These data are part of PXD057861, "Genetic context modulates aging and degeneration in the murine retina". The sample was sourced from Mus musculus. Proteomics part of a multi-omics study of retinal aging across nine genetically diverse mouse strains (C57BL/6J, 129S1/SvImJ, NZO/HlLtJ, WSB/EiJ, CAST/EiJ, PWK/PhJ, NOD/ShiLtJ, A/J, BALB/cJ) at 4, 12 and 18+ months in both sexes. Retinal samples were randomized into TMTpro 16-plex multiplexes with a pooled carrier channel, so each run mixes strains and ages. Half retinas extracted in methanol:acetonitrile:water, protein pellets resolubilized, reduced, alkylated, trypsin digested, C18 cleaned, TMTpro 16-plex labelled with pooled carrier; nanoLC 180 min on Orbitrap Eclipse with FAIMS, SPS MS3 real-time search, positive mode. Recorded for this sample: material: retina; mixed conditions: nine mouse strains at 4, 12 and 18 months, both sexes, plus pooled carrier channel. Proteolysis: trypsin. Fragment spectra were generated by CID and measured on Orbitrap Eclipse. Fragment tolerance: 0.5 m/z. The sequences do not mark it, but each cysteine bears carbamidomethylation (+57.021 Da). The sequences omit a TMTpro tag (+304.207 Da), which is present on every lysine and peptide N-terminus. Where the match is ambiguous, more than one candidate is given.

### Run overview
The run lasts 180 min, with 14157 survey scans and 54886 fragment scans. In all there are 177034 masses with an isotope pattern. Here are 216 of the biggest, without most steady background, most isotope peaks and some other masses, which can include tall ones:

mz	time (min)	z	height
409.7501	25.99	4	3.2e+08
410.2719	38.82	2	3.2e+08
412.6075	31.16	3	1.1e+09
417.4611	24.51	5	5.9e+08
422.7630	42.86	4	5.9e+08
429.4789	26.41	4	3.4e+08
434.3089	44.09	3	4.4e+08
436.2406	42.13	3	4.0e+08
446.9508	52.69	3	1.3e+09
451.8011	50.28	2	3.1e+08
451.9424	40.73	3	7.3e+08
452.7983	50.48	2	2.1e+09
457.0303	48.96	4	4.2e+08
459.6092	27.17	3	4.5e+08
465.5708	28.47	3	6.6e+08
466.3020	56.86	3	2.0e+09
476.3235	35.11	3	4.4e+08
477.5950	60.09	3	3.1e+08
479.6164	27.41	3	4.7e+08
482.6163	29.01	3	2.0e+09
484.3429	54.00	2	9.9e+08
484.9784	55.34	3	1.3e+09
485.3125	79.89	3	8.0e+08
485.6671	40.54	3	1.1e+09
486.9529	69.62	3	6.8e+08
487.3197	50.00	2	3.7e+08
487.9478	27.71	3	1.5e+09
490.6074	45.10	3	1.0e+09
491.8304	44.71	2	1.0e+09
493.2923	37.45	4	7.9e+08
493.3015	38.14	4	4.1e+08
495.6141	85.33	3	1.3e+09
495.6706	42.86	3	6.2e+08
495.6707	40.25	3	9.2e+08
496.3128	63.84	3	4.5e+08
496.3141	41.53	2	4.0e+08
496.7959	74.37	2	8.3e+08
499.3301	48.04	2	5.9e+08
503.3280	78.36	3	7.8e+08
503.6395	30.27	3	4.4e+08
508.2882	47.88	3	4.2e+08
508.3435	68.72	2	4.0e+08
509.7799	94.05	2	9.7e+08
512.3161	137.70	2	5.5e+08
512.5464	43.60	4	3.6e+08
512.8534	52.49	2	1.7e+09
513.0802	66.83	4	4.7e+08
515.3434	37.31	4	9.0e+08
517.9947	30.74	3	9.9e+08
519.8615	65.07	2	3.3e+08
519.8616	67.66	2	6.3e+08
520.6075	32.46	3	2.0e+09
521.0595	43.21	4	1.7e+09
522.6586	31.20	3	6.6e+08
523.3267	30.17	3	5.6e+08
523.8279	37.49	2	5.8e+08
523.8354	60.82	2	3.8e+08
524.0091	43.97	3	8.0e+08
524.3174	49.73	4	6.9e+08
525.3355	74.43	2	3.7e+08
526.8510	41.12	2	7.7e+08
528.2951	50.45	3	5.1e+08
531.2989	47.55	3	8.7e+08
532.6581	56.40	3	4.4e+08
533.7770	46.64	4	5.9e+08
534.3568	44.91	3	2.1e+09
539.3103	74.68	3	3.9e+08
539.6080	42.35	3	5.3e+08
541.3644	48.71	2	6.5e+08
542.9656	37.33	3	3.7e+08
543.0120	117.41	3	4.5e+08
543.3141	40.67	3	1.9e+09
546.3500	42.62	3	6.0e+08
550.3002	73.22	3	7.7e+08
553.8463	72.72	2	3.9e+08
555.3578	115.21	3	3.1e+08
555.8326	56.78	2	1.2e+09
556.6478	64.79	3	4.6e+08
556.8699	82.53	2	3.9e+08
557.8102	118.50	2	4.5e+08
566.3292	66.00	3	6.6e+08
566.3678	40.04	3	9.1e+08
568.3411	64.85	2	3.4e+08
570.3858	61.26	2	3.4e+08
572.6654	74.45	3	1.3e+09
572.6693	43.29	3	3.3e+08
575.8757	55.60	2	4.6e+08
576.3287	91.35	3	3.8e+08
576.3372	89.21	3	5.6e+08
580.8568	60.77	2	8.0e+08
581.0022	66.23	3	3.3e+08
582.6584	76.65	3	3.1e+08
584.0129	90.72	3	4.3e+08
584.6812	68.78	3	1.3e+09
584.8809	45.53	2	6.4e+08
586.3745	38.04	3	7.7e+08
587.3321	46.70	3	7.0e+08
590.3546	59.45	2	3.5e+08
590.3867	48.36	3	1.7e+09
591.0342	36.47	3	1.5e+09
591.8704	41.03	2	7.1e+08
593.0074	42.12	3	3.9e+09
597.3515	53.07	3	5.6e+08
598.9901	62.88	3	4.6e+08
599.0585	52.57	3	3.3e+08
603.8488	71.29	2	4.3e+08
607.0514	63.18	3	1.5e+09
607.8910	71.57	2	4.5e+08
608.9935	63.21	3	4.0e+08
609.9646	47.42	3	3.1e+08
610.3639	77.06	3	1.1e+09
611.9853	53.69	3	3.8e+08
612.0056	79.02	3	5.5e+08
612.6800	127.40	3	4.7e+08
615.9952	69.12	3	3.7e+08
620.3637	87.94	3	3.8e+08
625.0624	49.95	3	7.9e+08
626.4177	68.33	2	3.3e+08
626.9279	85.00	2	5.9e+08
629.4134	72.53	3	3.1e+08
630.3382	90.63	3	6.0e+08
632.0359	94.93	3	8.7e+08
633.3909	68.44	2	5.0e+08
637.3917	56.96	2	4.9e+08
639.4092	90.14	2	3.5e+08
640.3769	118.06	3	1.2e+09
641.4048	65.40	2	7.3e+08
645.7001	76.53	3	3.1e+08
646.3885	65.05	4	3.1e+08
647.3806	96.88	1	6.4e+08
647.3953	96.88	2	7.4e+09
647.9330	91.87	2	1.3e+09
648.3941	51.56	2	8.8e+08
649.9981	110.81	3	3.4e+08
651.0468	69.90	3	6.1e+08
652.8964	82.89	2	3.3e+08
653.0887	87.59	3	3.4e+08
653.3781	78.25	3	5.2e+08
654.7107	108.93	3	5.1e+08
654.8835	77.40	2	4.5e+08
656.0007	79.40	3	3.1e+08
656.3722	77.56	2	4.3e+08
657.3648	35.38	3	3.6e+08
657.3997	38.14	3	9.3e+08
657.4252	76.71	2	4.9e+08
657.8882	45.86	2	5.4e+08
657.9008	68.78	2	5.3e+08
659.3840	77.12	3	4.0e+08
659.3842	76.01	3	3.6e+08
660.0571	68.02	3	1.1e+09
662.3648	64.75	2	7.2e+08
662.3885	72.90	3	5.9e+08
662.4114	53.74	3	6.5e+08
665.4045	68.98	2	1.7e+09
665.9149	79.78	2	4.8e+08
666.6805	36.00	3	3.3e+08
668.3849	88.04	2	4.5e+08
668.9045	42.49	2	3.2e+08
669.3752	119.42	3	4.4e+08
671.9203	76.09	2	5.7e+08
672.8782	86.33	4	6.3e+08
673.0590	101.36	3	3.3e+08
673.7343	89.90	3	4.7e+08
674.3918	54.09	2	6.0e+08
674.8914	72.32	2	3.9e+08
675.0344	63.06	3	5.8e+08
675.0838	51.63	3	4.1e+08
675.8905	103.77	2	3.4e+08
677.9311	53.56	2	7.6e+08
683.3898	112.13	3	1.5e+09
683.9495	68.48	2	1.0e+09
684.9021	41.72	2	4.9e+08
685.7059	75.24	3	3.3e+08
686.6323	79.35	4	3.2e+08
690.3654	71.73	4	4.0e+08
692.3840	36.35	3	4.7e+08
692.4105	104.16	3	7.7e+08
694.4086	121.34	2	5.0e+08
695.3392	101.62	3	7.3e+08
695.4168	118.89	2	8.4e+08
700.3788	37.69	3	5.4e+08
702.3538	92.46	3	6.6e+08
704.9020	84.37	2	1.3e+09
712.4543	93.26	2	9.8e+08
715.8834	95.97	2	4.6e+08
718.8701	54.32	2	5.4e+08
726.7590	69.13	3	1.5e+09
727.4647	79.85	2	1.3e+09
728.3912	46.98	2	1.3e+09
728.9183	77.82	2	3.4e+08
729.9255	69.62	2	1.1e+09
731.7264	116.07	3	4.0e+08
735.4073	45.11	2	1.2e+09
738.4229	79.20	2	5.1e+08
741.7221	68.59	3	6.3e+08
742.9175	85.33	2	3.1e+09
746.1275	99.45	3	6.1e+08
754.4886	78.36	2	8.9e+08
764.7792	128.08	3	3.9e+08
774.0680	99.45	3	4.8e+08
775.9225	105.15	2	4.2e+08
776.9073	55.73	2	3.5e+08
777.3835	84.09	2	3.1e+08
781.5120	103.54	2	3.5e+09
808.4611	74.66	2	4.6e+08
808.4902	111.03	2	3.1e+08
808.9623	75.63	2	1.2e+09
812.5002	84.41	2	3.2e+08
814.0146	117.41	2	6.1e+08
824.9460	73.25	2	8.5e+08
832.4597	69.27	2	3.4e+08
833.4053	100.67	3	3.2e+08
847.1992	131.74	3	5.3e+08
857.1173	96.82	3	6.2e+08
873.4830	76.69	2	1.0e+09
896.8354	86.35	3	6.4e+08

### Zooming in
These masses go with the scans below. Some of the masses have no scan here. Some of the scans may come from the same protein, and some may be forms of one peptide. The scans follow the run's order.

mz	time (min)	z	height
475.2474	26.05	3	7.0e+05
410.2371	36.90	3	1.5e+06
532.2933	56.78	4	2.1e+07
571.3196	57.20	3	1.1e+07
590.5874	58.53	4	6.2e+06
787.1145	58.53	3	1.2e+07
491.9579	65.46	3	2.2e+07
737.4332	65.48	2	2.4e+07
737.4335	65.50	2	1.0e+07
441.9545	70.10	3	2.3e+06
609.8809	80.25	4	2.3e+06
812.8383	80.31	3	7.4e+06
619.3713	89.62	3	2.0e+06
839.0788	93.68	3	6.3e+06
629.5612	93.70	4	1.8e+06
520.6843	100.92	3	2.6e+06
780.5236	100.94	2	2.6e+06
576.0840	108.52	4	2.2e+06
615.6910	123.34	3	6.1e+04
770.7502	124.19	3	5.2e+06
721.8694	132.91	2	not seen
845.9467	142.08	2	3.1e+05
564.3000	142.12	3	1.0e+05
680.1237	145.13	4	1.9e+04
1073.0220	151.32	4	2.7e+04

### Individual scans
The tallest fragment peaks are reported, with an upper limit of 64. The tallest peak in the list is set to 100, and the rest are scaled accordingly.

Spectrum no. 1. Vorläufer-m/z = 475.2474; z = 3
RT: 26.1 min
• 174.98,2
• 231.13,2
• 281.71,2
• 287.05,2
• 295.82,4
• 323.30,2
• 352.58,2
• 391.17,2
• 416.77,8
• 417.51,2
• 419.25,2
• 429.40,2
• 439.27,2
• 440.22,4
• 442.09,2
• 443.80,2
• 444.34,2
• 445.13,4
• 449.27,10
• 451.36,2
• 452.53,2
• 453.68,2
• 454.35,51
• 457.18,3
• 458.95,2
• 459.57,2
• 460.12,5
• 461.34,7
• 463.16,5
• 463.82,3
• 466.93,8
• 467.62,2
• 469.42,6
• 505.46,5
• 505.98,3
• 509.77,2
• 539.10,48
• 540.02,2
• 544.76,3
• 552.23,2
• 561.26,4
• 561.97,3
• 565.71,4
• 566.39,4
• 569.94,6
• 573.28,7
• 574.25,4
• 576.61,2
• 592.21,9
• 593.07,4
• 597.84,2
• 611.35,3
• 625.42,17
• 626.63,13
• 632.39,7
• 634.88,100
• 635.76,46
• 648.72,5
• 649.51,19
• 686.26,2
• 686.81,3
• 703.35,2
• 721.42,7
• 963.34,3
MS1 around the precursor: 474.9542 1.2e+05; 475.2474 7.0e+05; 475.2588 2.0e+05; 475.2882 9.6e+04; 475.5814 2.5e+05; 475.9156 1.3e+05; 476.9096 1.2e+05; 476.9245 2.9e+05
Fragment annotation: y1 (174.98), y3 (463.16), y4 (592.21), y5 (721.42), y7 (963.34), b1 (461.34), b4(2+) (416.77), b6(2+) (561.26), b7(2+) (625.42), b2-17 (573.28), y4 isotope (593.07)
Suggested sequence: RELEECQR - 90%
Source protein: E3 ubiquitin-protein ligase CHIP (Stub1, Q9WUD1)

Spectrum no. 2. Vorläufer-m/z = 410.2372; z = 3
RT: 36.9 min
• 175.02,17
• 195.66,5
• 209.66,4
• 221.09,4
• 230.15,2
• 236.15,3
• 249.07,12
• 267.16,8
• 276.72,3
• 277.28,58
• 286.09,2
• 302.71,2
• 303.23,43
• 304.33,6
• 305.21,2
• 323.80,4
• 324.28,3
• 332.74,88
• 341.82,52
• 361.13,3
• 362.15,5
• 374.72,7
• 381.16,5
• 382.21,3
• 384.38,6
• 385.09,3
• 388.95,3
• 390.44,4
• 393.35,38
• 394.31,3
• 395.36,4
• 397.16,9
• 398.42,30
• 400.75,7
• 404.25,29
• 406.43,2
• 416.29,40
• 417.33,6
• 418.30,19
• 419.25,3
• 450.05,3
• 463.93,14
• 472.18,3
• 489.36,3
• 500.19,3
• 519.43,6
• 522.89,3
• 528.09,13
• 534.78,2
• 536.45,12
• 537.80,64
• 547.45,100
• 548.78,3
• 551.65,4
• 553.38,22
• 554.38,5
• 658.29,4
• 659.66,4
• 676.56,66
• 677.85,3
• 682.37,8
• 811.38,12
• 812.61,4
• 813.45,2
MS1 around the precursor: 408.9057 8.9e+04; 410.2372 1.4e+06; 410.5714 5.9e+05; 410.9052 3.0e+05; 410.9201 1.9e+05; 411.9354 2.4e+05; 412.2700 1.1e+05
Fragment annotation: y1 (175.02), y2 (303.23), y3 (416.29), y4 (553.38), y4(2+) (277.28), y5 (682.37), y5(2+) (341.82), y6 (811.38), b1 (418.30), b2 (547.45), b5(2+) (463.93), b6(2+) (528.09), y6-18(2+) (397.16), b4-18(2+) (398.42), p-18(3+) (404.25), y3 isotope (417.33), b1 isotope (419.25), y4 isotope (554.38)
Suggested sequence: IEEHLQR - 99%
Source protein: E3 ubiquitin-protein ligase CHIP (Stub1, Q9WUD1)

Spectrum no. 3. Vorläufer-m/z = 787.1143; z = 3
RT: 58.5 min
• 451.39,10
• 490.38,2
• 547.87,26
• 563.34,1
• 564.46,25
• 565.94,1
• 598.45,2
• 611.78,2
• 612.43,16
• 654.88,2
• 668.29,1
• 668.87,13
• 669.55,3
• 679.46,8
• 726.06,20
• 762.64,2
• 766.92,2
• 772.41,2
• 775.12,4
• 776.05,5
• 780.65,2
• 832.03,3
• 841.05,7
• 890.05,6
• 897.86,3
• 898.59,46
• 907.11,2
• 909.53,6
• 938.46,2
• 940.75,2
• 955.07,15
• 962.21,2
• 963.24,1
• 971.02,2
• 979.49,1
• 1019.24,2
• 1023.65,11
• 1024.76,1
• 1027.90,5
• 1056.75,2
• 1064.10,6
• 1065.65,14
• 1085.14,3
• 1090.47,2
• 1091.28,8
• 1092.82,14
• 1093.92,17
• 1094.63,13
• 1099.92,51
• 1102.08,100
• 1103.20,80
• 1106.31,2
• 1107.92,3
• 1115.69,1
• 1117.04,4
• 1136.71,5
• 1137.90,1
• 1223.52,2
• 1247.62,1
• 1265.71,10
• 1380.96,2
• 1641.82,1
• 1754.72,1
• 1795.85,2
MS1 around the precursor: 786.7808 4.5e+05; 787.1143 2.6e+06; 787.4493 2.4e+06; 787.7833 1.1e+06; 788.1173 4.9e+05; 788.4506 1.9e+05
Fragment annotation: y1 (451.39), y2 (564.46), y3 (679.46), y4 (780.65), y5 (909.53), y6 (1023.65), y7 (1136.71), y8 (1265.71), y10(2+) (907.11), y11(2+) (971.02), b4 (1094.63), b4(2+) (547.87), b5(2+) (612.43), b6(2+) (668.87), b7(2+) (726.06), b9(2+) (841.05), b10(2+) (898.59), b11(2+) (955.07), y4-18 (762.64), b9-18(2+) (832.03), y6 isotope (1024.76), y7 isotope (1137.90)
Suggested sequence: NQKDEINETDLK - 99%
Source protein: Amino acid transporter heavy chain SLC3A2 (Slc3a2, P10852)

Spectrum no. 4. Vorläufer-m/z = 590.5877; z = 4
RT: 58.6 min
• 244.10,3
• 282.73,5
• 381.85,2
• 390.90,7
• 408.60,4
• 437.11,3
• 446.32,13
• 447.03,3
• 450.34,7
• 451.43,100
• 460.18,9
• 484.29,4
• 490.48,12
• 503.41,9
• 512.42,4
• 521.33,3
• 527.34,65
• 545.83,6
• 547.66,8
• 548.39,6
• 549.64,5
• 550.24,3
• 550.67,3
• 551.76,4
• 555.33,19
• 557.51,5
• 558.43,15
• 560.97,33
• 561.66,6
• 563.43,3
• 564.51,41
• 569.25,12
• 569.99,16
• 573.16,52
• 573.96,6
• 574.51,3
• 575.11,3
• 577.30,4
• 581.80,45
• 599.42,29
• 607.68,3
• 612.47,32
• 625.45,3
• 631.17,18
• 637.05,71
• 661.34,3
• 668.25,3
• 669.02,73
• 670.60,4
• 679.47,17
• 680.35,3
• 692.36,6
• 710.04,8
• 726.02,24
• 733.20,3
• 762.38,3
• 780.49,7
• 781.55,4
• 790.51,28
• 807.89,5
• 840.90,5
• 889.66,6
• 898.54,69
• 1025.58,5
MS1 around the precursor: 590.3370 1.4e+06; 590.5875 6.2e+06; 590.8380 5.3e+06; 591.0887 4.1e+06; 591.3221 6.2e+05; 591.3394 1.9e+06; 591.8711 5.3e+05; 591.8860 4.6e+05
The same neutral mass as scan 3, in a different charge state and at about the same time. Shared peaks include scan 3's b5(2+), b6(2+), b7(2+), b10(2+), y1, y2, y3 and y4.
Fragment annotation: y1 (451.43), y2 (564.51), y3 (679.47), y4 (780.49), y6(2+) (512.42), y7(2+) (569.25), b3(2+) (490.48), b5(2+) (612.47), b6(2+) (669.02), b7(2+) (726.02), b8(2+) (790.51), b10(2+) (898.54), y6-18(2+) (503.41), y3 isotope (680.35), y4 isotope (781.55)
Suggested sequence: NQKDEINETDLK - 99%
Source protein: Amino acid transporter heavy chain SLC3A2 (Slc3a2, P10852)

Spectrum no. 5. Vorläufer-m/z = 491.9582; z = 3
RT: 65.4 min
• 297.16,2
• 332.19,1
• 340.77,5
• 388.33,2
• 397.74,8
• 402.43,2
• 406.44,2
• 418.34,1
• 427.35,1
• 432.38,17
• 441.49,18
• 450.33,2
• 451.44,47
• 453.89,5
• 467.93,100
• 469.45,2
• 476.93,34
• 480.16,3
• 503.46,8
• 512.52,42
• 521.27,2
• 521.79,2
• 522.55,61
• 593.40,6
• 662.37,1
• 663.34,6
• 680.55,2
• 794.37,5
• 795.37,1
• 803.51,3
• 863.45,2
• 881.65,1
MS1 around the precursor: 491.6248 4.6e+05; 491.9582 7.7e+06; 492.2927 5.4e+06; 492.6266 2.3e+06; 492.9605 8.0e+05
Fragment annotation: y1 (451.44), y2 (522.55), y3 (593.40), y4 (680.55), y4(2+) (340.77), b4 (663.34), b5 (794.37), b6(2+) (441.49), b7(2+) (476.93), b8(2+) (512.52), b6-18(2+) (432.38), b7-18(2+) (467.93), b8-18(2+) (503.46), b5 isotope (795.37)
Suggested sequence: LSSAMSAAK - 99%
Source protein: Malate dehydrogenase, cytoplasmic (Mdh1, P14152)

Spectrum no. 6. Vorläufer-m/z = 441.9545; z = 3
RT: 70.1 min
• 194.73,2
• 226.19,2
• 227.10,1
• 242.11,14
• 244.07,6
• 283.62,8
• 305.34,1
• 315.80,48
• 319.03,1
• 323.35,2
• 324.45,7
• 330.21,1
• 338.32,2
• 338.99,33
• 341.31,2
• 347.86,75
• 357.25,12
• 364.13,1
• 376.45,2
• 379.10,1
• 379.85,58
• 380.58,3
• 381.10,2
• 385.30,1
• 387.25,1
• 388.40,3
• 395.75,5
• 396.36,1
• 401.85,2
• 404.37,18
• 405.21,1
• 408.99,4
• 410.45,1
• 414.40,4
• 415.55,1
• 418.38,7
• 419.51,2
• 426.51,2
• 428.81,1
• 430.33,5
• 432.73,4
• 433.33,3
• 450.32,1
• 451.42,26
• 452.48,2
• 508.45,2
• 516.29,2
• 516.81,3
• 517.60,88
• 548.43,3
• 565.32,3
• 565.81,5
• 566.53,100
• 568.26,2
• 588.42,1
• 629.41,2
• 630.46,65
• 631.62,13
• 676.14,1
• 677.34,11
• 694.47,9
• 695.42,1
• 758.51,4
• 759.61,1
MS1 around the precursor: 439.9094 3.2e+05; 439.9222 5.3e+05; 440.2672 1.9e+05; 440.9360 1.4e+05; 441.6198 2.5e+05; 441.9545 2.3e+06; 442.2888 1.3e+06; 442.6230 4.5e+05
Fragment annotation: y1 (451.42), y4 (694.47), y4(2+) (347.86), b2 (517.60), b3 (630.46), b3(2+) (315.80), b5(2+) (401.85), y1-18 (433.33), b1 or y5(2+) (404.37), y1 isotope (452.48), b3 isotope (631.62), y4 isotope (695.42)
Suggested sequence: VILDGAK - 70%
Source protein: Protein jagged-1 (Jag1, Q9QXX0), if the peptide is right

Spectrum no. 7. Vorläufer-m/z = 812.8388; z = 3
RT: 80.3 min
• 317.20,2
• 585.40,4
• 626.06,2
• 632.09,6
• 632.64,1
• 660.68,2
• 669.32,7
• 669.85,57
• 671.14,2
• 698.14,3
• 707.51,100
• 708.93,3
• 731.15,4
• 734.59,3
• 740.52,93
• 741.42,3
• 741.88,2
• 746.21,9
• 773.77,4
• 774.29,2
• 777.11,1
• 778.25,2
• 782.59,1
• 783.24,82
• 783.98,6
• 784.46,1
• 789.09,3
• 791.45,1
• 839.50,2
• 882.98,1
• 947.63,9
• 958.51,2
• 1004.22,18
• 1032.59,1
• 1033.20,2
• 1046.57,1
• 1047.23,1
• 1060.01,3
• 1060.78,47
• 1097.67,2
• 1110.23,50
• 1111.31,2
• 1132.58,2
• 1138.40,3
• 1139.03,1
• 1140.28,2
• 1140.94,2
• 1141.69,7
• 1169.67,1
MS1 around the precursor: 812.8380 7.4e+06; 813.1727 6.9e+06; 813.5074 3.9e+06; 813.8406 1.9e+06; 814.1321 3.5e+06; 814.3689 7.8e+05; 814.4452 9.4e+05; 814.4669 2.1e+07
Fragment annotation: y3 (317.20), b2(2+) (585.40), b5(2+) (698.14), b6(2+) (746.21), b10(2+) (947.63), b11(2+) (1004.22), b12(2+) (1060.78), b12(3+) (707.51), b13(2+) (1110.23), b13(3+) (740.52), b14(3+) (783.24), a2 (1141.69), b11(3+) or b4(2+) (669.85)
Suggested sequence: KKPAGPSVSELIVQA - 99%
Source protein: Histone H1.1 (H1-1, P43275)

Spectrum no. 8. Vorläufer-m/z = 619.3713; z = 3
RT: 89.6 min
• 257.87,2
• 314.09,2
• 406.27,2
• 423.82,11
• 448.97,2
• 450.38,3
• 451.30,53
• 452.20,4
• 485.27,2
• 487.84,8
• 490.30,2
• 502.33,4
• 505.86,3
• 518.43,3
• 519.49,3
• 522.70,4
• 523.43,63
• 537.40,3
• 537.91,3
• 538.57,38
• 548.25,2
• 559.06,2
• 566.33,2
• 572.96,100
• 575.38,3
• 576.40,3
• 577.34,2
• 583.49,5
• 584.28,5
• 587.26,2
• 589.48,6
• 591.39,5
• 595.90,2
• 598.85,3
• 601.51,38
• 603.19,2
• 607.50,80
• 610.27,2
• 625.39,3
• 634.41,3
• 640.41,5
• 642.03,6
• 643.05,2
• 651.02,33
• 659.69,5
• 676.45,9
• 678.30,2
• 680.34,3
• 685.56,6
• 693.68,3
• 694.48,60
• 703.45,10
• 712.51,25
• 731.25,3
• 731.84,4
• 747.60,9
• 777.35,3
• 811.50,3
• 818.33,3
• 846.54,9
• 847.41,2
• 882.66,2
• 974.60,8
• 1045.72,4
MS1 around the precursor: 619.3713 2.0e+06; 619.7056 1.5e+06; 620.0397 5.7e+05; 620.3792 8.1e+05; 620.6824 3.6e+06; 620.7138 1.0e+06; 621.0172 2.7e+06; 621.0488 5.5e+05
Fragment annotation: y1 (451.30), y2 (538.57), y3 (625.39), y4 (712.51), y5 (811.50), y6 (882.66), y7(2+) (505.86), b3 (634.41), b4 (747.60), b5 (846.54), b5(2+) (423.82), b6 (974.60), b6(2+) (487.84), b7 (1045.72), b7(2+) (523.43), b8(2+) (572.96), b11(2+) (703.45), b10-18(2+) (651.02), b9-18(2+) or y3-18 (607.50), b11-18(2+) or y4-18 (694.48), y1 isotope (452.20), b5 isotope (847.41)
Suggested sequence: SELIVQAVSSSK - 99%
Source protein: Histone H1.1 (H1-1, P43275)

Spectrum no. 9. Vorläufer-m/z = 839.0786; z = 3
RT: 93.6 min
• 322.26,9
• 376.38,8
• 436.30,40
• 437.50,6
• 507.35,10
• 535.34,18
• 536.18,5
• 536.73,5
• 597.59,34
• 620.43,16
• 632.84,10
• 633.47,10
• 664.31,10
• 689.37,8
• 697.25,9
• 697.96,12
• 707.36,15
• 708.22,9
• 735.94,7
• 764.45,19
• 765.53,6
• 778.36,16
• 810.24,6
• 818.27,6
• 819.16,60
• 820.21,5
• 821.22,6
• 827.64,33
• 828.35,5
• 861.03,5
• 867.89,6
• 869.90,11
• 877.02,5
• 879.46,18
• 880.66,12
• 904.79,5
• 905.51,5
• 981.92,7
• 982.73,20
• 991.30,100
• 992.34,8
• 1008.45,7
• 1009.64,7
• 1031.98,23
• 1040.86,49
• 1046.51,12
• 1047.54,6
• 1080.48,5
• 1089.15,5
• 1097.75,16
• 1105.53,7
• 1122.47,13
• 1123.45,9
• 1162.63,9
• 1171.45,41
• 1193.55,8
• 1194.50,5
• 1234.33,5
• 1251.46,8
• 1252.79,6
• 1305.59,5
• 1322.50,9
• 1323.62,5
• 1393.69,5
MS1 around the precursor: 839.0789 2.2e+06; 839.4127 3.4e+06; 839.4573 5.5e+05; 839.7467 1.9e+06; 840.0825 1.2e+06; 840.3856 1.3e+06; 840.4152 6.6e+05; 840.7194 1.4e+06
Fragment annotation: y2 (322.26), y3 (436.30), y4 (535.34), y5 (664.31), y6 (778.36), y7 (879.46), y8 (1008.45), y9 (1122.47), y10 (1251.46), y11 (1322.50), y14(2+) (827.64), y16(2+) (904.79), b1 (376.38), b2 (507.35), b3 (620.43), b4 (707.36), b5 (764.45), b8 (1046.51), b9 (1193.55), b9(2+) (597.59), b10(2+) (632.84), b11 (1393.69), b11(2+) (697.25), b13(2+) (819.16), b14(2+) (869.90), b16(2+) (991.30), b17(2+) (1040.86), b18(2+) (1097.75), b19(2+) (1171.45), y9-17 (1105.53), y11-17 (1305.59), b4-18 (689.37), b17-18(2+) or b17-17(2+) (1031.98), y4 isotope (536.18), b4 isotope (708.22), b5 isotope (765.53), b8 isotope (1047.54), y9 isotope (1123.45), b9 isotope (1194.50), y11 isotope (1323.62)
Suggested sequence: AMLSGPGQFAENETNEVNFR - 99%
Source protein: Elongin-C (Eloc, P83940)

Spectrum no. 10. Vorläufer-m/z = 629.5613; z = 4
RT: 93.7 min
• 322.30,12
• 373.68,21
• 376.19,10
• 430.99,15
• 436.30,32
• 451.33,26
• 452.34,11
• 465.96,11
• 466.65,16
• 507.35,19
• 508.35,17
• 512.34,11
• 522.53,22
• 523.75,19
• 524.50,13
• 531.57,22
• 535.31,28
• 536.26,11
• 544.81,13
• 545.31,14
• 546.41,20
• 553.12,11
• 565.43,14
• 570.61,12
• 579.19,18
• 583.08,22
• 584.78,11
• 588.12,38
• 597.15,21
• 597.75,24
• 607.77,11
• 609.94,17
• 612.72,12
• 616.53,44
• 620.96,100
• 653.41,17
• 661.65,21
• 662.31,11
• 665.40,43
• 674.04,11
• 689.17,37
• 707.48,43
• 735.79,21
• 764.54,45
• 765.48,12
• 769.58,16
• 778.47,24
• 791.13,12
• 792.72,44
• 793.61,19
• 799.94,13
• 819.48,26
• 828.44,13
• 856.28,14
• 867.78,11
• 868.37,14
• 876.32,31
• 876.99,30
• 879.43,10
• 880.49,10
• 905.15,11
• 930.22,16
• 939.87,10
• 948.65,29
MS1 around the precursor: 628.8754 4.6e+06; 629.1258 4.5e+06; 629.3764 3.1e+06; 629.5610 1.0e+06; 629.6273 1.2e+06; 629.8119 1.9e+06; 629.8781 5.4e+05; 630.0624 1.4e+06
The same neutral mass as scan 9, in a different charge state and at about the same time. Shared peaks include scan 9's b4, b5, y2, y3, y4, y6, y7 and y16(2+).
Fragment annotation: y2 (322.30), y3 (436.30), y4 (535.31), y6 (778.47), y7 (879.43), y15(2+) (876.32), y16(2+) (905.15), y17(2+) (948.65), b2 (507.35), b4 (707.48), b5 (764.54), y4 isotope (536.26), b5 isotope (765.48)
Suggested sequence: AMLSGPGQFAENETNEVNFR - 99%
Source protein: Elongin-C (Eloc, P83940)

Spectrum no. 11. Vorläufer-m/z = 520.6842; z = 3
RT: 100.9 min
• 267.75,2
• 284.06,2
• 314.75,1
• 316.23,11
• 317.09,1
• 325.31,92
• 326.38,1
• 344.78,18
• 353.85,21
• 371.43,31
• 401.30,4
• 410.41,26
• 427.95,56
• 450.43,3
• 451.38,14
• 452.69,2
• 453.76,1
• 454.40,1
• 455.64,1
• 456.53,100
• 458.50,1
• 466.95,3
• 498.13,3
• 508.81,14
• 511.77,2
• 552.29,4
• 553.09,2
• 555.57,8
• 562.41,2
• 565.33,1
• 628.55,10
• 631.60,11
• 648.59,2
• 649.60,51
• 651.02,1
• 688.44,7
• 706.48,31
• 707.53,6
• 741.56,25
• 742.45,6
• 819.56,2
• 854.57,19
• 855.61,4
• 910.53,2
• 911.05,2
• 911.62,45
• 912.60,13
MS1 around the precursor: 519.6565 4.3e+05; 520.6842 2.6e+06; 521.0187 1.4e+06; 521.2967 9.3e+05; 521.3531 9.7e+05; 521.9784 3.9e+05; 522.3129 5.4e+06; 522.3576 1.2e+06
Fragment annotation: y1 (451.38), y2 (552.29), y3 (649.60), y3(2+) (325.31), y4 (706.48), y4(2+) (353.85), y5 (819.56), y5(2+) (410.41), y6(2+) (466.95), b3 (628.55), b4 (741.56), b4(2+) (371.43), b5 (854.57), b5(2+) (427.95), b6 (911.62), b6(2+) (456.53), b8(2+) (555.57), y4-18 (688.44), y4-18(2+) (344.78), y5-18(2+) (401.30), y4 isotope (707.53), b4 isotope (742.45), b5 isotope (855.61), b6 isotope (912.60)
Suggested sequence: PIIILGPTK - 99%
Source protein: Disks large homolog 4 (Dlg4, Q62108)

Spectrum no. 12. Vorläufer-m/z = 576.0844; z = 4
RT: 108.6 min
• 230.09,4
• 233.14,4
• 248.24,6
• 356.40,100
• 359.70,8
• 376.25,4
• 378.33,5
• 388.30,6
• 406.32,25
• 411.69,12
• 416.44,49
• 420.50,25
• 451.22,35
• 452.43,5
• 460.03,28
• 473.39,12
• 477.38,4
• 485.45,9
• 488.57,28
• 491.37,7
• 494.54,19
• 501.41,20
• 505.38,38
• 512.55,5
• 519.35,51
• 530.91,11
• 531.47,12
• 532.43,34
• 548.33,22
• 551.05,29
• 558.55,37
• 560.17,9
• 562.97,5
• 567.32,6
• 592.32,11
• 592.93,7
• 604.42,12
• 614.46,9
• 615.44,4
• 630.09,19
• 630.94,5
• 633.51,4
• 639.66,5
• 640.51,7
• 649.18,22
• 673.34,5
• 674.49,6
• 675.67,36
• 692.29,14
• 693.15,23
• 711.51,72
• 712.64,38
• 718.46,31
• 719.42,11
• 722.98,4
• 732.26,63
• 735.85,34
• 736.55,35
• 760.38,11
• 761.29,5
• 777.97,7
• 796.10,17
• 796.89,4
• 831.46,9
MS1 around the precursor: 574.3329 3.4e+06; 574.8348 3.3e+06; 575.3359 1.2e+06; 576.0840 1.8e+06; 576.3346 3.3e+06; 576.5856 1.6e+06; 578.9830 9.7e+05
Fragment annotation: y1 (451.22), y2 (614.46), y3 (711.51), y3(2+) (356.40), y4(2+) (420.50), y7(2+) (592.32), y8(2+) (649.18), y9(2+) (692.29), y10(2+) (735.85), b1 (406.32), b2 (505.38), b3 (604.42), b4 (718.46), b5 (831.46), b8(2+) (560.17), b10(2+) (675.67), b11(2+) (732.26), b12(2+) (796.10), b7-18(2+) (494.54), b8-18(2+) (551.05), b11-18(2+) (722.98), a1 (378.33), a2 (477.38), y2 isotope (615.44), y3 isotope (712.64), b4 isotope (719.42)
Suggested sequence: TVVNISSLCALQPYK - 99%
Source protein: Sepiapterin reductase (Spr, Q64105)

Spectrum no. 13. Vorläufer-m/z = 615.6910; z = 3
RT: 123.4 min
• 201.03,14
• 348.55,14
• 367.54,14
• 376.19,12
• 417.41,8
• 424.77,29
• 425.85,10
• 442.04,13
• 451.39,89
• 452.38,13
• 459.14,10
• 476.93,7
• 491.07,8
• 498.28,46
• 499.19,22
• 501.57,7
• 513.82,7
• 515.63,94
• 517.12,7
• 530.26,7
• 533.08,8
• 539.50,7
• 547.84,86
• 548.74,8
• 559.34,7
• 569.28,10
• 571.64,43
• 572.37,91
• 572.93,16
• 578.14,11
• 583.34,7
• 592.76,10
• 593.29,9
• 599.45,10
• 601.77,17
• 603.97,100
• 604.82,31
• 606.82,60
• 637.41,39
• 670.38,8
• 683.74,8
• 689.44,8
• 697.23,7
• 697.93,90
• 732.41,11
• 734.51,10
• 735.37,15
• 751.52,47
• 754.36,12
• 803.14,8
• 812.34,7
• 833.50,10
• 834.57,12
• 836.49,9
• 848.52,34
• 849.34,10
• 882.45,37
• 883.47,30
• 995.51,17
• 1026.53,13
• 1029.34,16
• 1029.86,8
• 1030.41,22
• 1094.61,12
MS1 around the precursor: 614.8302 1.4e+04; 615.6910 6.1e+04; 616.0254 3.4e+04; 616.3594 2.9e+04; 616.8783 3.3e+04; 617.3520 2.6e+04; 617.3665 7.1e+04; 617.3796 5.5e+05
Fragment annotation: y1 (451.39), y2 (637.41), y3 (751.52), b4 (735.37), b5 (848.52), b5(2+) (424.77), b6 (995.51), b6(2+) (498.28), b7 (1094.61), b7(2+) (547.84), b9(2+) (697.93), y3-17 (734.51), y4-17 (833.50), y1 isotope (452.38), b5 isotope (849.34)
Suggested sequence: EVAMIFVNWK - 99%
Source protein: Intersectin-1 (Itsn1, Q9Z0R4)

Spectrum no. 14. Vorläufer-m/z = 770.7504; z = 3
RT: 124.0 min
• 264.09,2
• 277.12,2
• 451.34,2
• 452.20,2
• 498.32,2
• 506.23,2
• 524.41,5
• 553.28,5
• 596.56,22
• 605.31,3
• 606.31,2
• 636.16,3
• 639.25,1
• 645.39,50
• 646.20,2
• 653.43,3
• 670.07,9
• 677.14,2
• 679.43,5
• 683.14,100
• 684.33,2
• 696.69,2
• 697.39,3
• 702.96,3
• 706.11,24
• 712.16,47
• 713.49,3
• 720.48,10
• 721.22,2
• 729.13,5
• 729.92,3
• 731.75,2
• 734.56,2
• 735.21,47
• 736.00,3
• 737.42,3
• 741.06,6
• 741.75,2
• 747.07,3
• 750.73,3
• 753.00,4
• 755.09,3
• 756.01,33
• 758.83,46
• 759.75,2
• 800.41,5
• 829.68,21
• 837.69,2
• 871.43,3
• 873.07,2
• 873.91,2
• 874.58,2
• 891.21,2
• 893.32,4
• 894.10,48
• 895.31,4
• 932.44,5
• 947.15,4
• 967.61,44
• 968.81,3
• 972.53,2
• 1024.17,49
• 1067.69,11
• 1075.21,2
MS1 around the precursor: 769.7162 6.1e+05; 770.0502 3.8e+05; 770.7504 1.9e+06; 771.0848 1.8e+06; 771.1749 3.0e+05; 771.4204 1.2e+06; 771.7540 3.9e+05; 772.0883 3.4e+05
Fragment annotation: y3 (264.09), y5 (524.41), y6 (653.43), y7 (800.41), y8 (871.43), y9 (972.53), y14(2+) (947.15), b6(2+) (670.07), b7(2+) (720.48), b8(2+) (756.01), b9(2+) (829.68), b10(2+) (894.10), b11(2+) (967.61), b12(2+) (1024.17), b13(2+) (1067.69), b5-18(2+) (596.56)
Suggested sequence: LTEEKETAFEFLSSA - 99%
Source protein: Malate dehydrogenase, cytoplasmic (Mdh1, P14152)

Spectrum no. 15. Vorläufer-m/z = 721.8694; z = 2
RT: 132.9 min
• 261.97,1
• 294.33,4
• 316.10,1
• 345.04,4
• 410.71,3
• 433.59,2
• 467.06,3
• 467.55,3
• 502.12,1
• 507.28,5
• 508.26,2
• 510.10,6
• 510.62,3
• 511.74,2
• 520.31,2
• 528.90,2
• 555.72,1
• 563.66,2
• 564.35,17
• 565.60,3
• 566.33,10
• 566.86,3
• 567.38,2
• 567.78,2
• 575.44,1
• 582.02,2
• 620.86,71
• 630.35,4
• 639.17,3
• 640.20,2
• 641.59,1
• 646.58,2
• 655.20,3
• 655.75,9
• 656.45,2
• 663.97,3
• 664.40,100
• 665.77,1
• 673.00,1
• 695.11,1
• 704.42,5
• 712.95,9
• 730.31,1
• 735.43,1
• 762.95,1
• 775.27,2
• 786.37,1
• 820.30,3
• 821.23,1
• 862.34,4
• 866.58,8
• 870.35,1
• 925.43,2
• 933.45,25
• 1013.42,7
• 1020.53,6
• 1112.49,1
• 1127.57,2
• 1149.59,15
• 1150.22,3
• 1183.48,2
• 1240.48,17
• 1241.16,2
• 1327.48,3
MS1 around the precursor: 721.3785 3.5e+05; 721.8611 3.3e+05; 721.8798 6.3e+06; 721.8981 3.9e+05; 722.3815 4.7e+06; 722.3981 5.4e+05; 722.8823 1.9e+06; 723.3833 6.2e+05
Fragment annotation: b3 (664.40), b6 (1013.42), b7 (1127.57), b8 (1240.48), b9 (1327.48), p-18(2+) (712.95)
Suggested sequence: FDPAMFNISP - 99%
Source protein: NudC domain-containing protein 3 (Nudcd3, Q8R1N4)

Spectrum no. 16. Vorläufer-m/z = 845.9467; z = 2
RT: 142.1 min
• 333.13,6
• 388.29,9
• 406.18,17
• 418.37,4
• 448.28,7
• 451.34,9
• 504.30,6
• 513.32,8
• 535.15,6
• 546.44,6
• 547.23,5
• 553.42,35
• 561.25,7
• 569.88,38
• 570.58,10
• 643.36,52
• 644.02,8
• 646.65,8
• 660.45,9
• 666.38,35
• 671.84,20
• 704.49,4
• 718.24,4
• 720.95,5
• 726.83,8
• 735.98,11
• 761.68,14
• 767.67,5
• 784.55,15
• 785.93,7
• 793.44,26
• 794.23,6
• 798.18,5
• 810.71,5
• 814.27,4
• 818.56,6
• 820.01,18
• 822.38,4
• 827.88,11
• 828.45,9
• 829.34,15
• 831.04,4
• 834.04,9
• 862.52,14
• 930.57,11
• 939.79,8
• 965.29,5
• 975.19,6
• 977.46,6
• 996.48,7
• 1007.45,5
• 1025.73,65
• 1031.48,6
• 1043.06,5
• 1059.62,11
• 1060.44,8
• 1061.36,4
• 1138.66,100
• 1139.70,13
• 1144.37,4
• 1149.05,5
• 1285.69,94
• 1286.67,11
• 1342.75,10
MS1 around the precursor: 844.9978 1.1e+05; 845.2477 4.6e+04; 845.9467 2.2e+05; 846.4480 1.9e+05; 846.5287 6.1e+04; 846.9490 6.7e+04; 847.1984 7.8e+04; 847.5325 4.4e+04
Fragment annotation: y4 (406.18), y5 (553.42), y6 (666.38), y7 (829.34), y8 (930.57), y9 (1031.48), b1 (418.37), b3 (660.45), b4 (761.68), b5 (862.52), b6 (1025.73), b7 (1138.66), b8 (1285.69), b9 (1342.75), y4-18 (388.29), y5-18 (535.15), b7 isotope (1139.70), b8 isotope (1286.67)
Suggested sequence: LELTTYLFGQDS - 99%
Source protein: Sigma non-opioid intracellular receptor 1 (Sigmar1, O55242)

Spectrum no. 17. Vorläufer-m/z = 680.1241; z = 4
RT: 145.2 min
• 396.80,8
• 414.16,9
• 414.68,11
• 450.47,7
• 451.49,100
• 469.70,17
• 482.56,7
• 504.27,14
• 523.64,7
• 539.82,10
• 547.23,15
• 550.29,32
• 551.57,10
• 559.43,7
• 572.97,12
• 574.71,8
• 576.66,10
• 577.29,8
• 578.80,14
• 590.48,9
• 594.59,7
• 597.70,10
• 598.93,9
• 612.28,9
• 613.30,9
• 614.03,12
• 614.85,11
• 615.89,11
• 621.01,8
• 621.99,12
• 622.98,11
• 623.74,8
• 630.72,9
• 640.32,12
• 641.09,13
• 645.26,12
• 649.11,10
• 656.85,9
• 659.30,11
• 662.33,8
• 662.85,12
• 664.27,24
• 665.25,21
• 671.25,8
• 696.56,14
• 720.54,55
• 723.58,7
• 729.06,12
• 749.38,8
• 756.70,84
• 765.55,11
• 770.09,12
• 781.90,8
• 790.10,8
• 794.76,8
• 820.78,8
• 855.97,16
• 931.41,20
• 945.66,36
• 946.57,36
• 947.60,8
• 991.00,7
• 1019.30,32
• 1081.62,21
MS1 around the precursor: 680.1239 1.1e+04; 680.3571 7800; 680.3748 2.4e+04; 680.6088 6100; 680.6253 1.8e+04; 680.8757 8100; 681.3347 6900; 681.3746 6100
Fragment annotation: y1 (451.49), y2 (550.29), y9(2+) (720.54), y11(2+) (820.78), b2 (547.23), b6 (931.41), b10(2+) (696.56), b14(2+) (945.66), b15(2+) (1019.30)
Suggested sequence: LEPGDDFSLIQQEIFMVK - 90%
Source protein: Mitogen-activated protein kinase kinase kinase kinase 5 (Map4k5, Q8BPM2)

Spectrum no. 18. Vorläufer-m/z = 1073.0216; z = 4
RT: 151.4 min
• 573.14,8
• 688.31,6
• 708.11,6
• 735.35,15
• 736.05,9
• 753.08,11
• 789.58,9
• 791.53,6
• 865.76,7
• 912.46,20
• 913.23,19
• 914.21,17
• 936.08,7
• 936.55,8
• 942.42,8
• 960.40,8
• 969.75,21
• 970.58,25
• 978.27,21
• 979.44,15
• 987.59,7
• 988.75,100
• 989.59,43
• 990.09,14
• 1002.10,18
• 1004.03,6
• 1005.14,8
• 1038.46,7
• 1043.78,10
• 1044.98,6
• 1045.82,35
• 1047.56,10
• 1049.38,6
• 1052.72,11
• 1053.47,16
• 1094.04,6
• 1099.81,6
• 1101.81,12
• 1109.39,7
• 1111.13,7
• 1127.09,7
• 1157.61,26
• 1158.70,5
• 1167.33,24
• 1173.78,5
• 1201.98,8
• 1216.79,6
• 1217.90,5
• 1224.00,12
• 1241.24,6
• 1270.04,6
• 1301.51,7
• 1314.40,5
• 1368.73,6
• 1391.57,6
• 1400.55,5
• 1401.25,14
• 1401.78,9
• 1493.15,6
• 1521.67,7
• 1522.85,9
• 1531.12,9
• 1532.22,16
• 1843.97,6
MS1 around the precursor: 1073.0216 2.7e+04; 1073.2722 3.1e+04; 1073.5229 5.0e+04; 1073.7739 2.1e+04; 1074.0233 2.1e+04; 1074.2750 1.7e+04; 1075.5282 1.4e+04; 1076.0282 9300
Fragment annotation: y5 (573.14), y8 (912.46), y18(2+) (988.75), y21(2+) (1167.33), y22(2+) (1224.00), b4 (735.35), b14 (1843.97), b18(2+) (1157.61)
Suggested sequence: AMNNPDDDDDDYGTIDELPPDSLITLVQPELPTLSR - 90%
Source protein: HEAT repeat-containing protein 5B (Heatr5b, Q8C547)

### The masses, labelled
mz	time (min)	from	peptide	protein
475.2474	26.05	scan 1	RELEECQR	Stub1
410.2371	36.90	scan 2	IEEHLQR	Stub1
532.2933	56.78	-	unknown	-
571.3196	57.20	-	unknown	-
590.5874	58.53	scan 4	NQKDEINETDLK	Slc3a2
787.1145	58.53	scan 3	NQKDEINETDLK	Slc3a2
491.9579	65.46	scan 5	LSSAMSAAK	Mdh1
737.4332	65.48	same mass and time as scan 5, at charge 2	LSSAMSAAK	Mdh1
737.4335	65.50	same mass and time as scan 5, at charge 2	LSSAMSAAK	Mdh1
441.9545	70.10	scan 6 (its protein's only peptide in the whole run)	VILDGAK (uncertain)	Jag1, if the peptide is right (rests on one peptide)
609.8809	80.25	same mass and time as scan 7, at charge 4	KKPAGPSVSELIVQA	H1-1
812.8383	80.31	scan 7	KKPAGPSVSELIVQA	H1-1
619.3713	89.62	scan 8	SELIVQAVSSSK	H1-1
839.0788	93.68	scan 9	AMLSGPGQFAENETNEVNFR	Eloc
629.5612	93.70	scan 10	AMLSGPGQFAENETNEVNFR	Eloc
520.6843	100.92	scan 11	PIIILGPTK	Dlg4
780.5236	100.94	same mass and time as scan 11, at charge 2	PIIILGPTK	Dlg4
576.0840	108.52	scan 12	TVVNISSLCALQPYK	Spr
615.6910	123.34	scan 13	EVAMIFVNWK	Itsn1
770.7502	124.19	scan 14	LTEEKETAFEFLSSA	Mdh1
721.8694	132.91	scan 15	FDPAMFNISP	Nudcd3
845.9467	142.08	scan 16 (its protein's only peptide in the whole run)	LELTTYLFGQDS	Sigmar1 (rests on one peptide)
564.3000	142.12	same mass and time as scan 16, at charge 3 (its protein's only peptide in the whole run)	LELTTYLFGQDS	Sigmar1 (rests on one peptide)
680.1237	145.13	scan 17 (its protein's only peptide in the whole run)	LEPGDDFSLIQQEIFMVK	Map4k5 (rests on one peptide)
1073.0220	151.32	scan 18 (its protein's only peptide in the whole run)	AMNNPDDDDDDYGTIDELPPDSLITLVQPELPTLSR	Heatr5b (rests on one peptide)

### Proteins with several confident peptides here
- Scans 1 and 2: 2 peptides of E3 ubiquitin-protein ligase CHIP (Stub1, Q9WUD1). These scans cover residues 176-183 and 258-264 of its 304 residues.
- Scans 5 and 14: 2 peptides of Malate dehydrogenase, cytoplasmic (Mdh1, P14152). These scans cover residues 240-248 and 320-334 of its 334 residues.
- Scans 7 and 8: 2 peptides of Histone H1.1 (H1-1, P43275). These scans cover residues 35-54 of its 213 residues.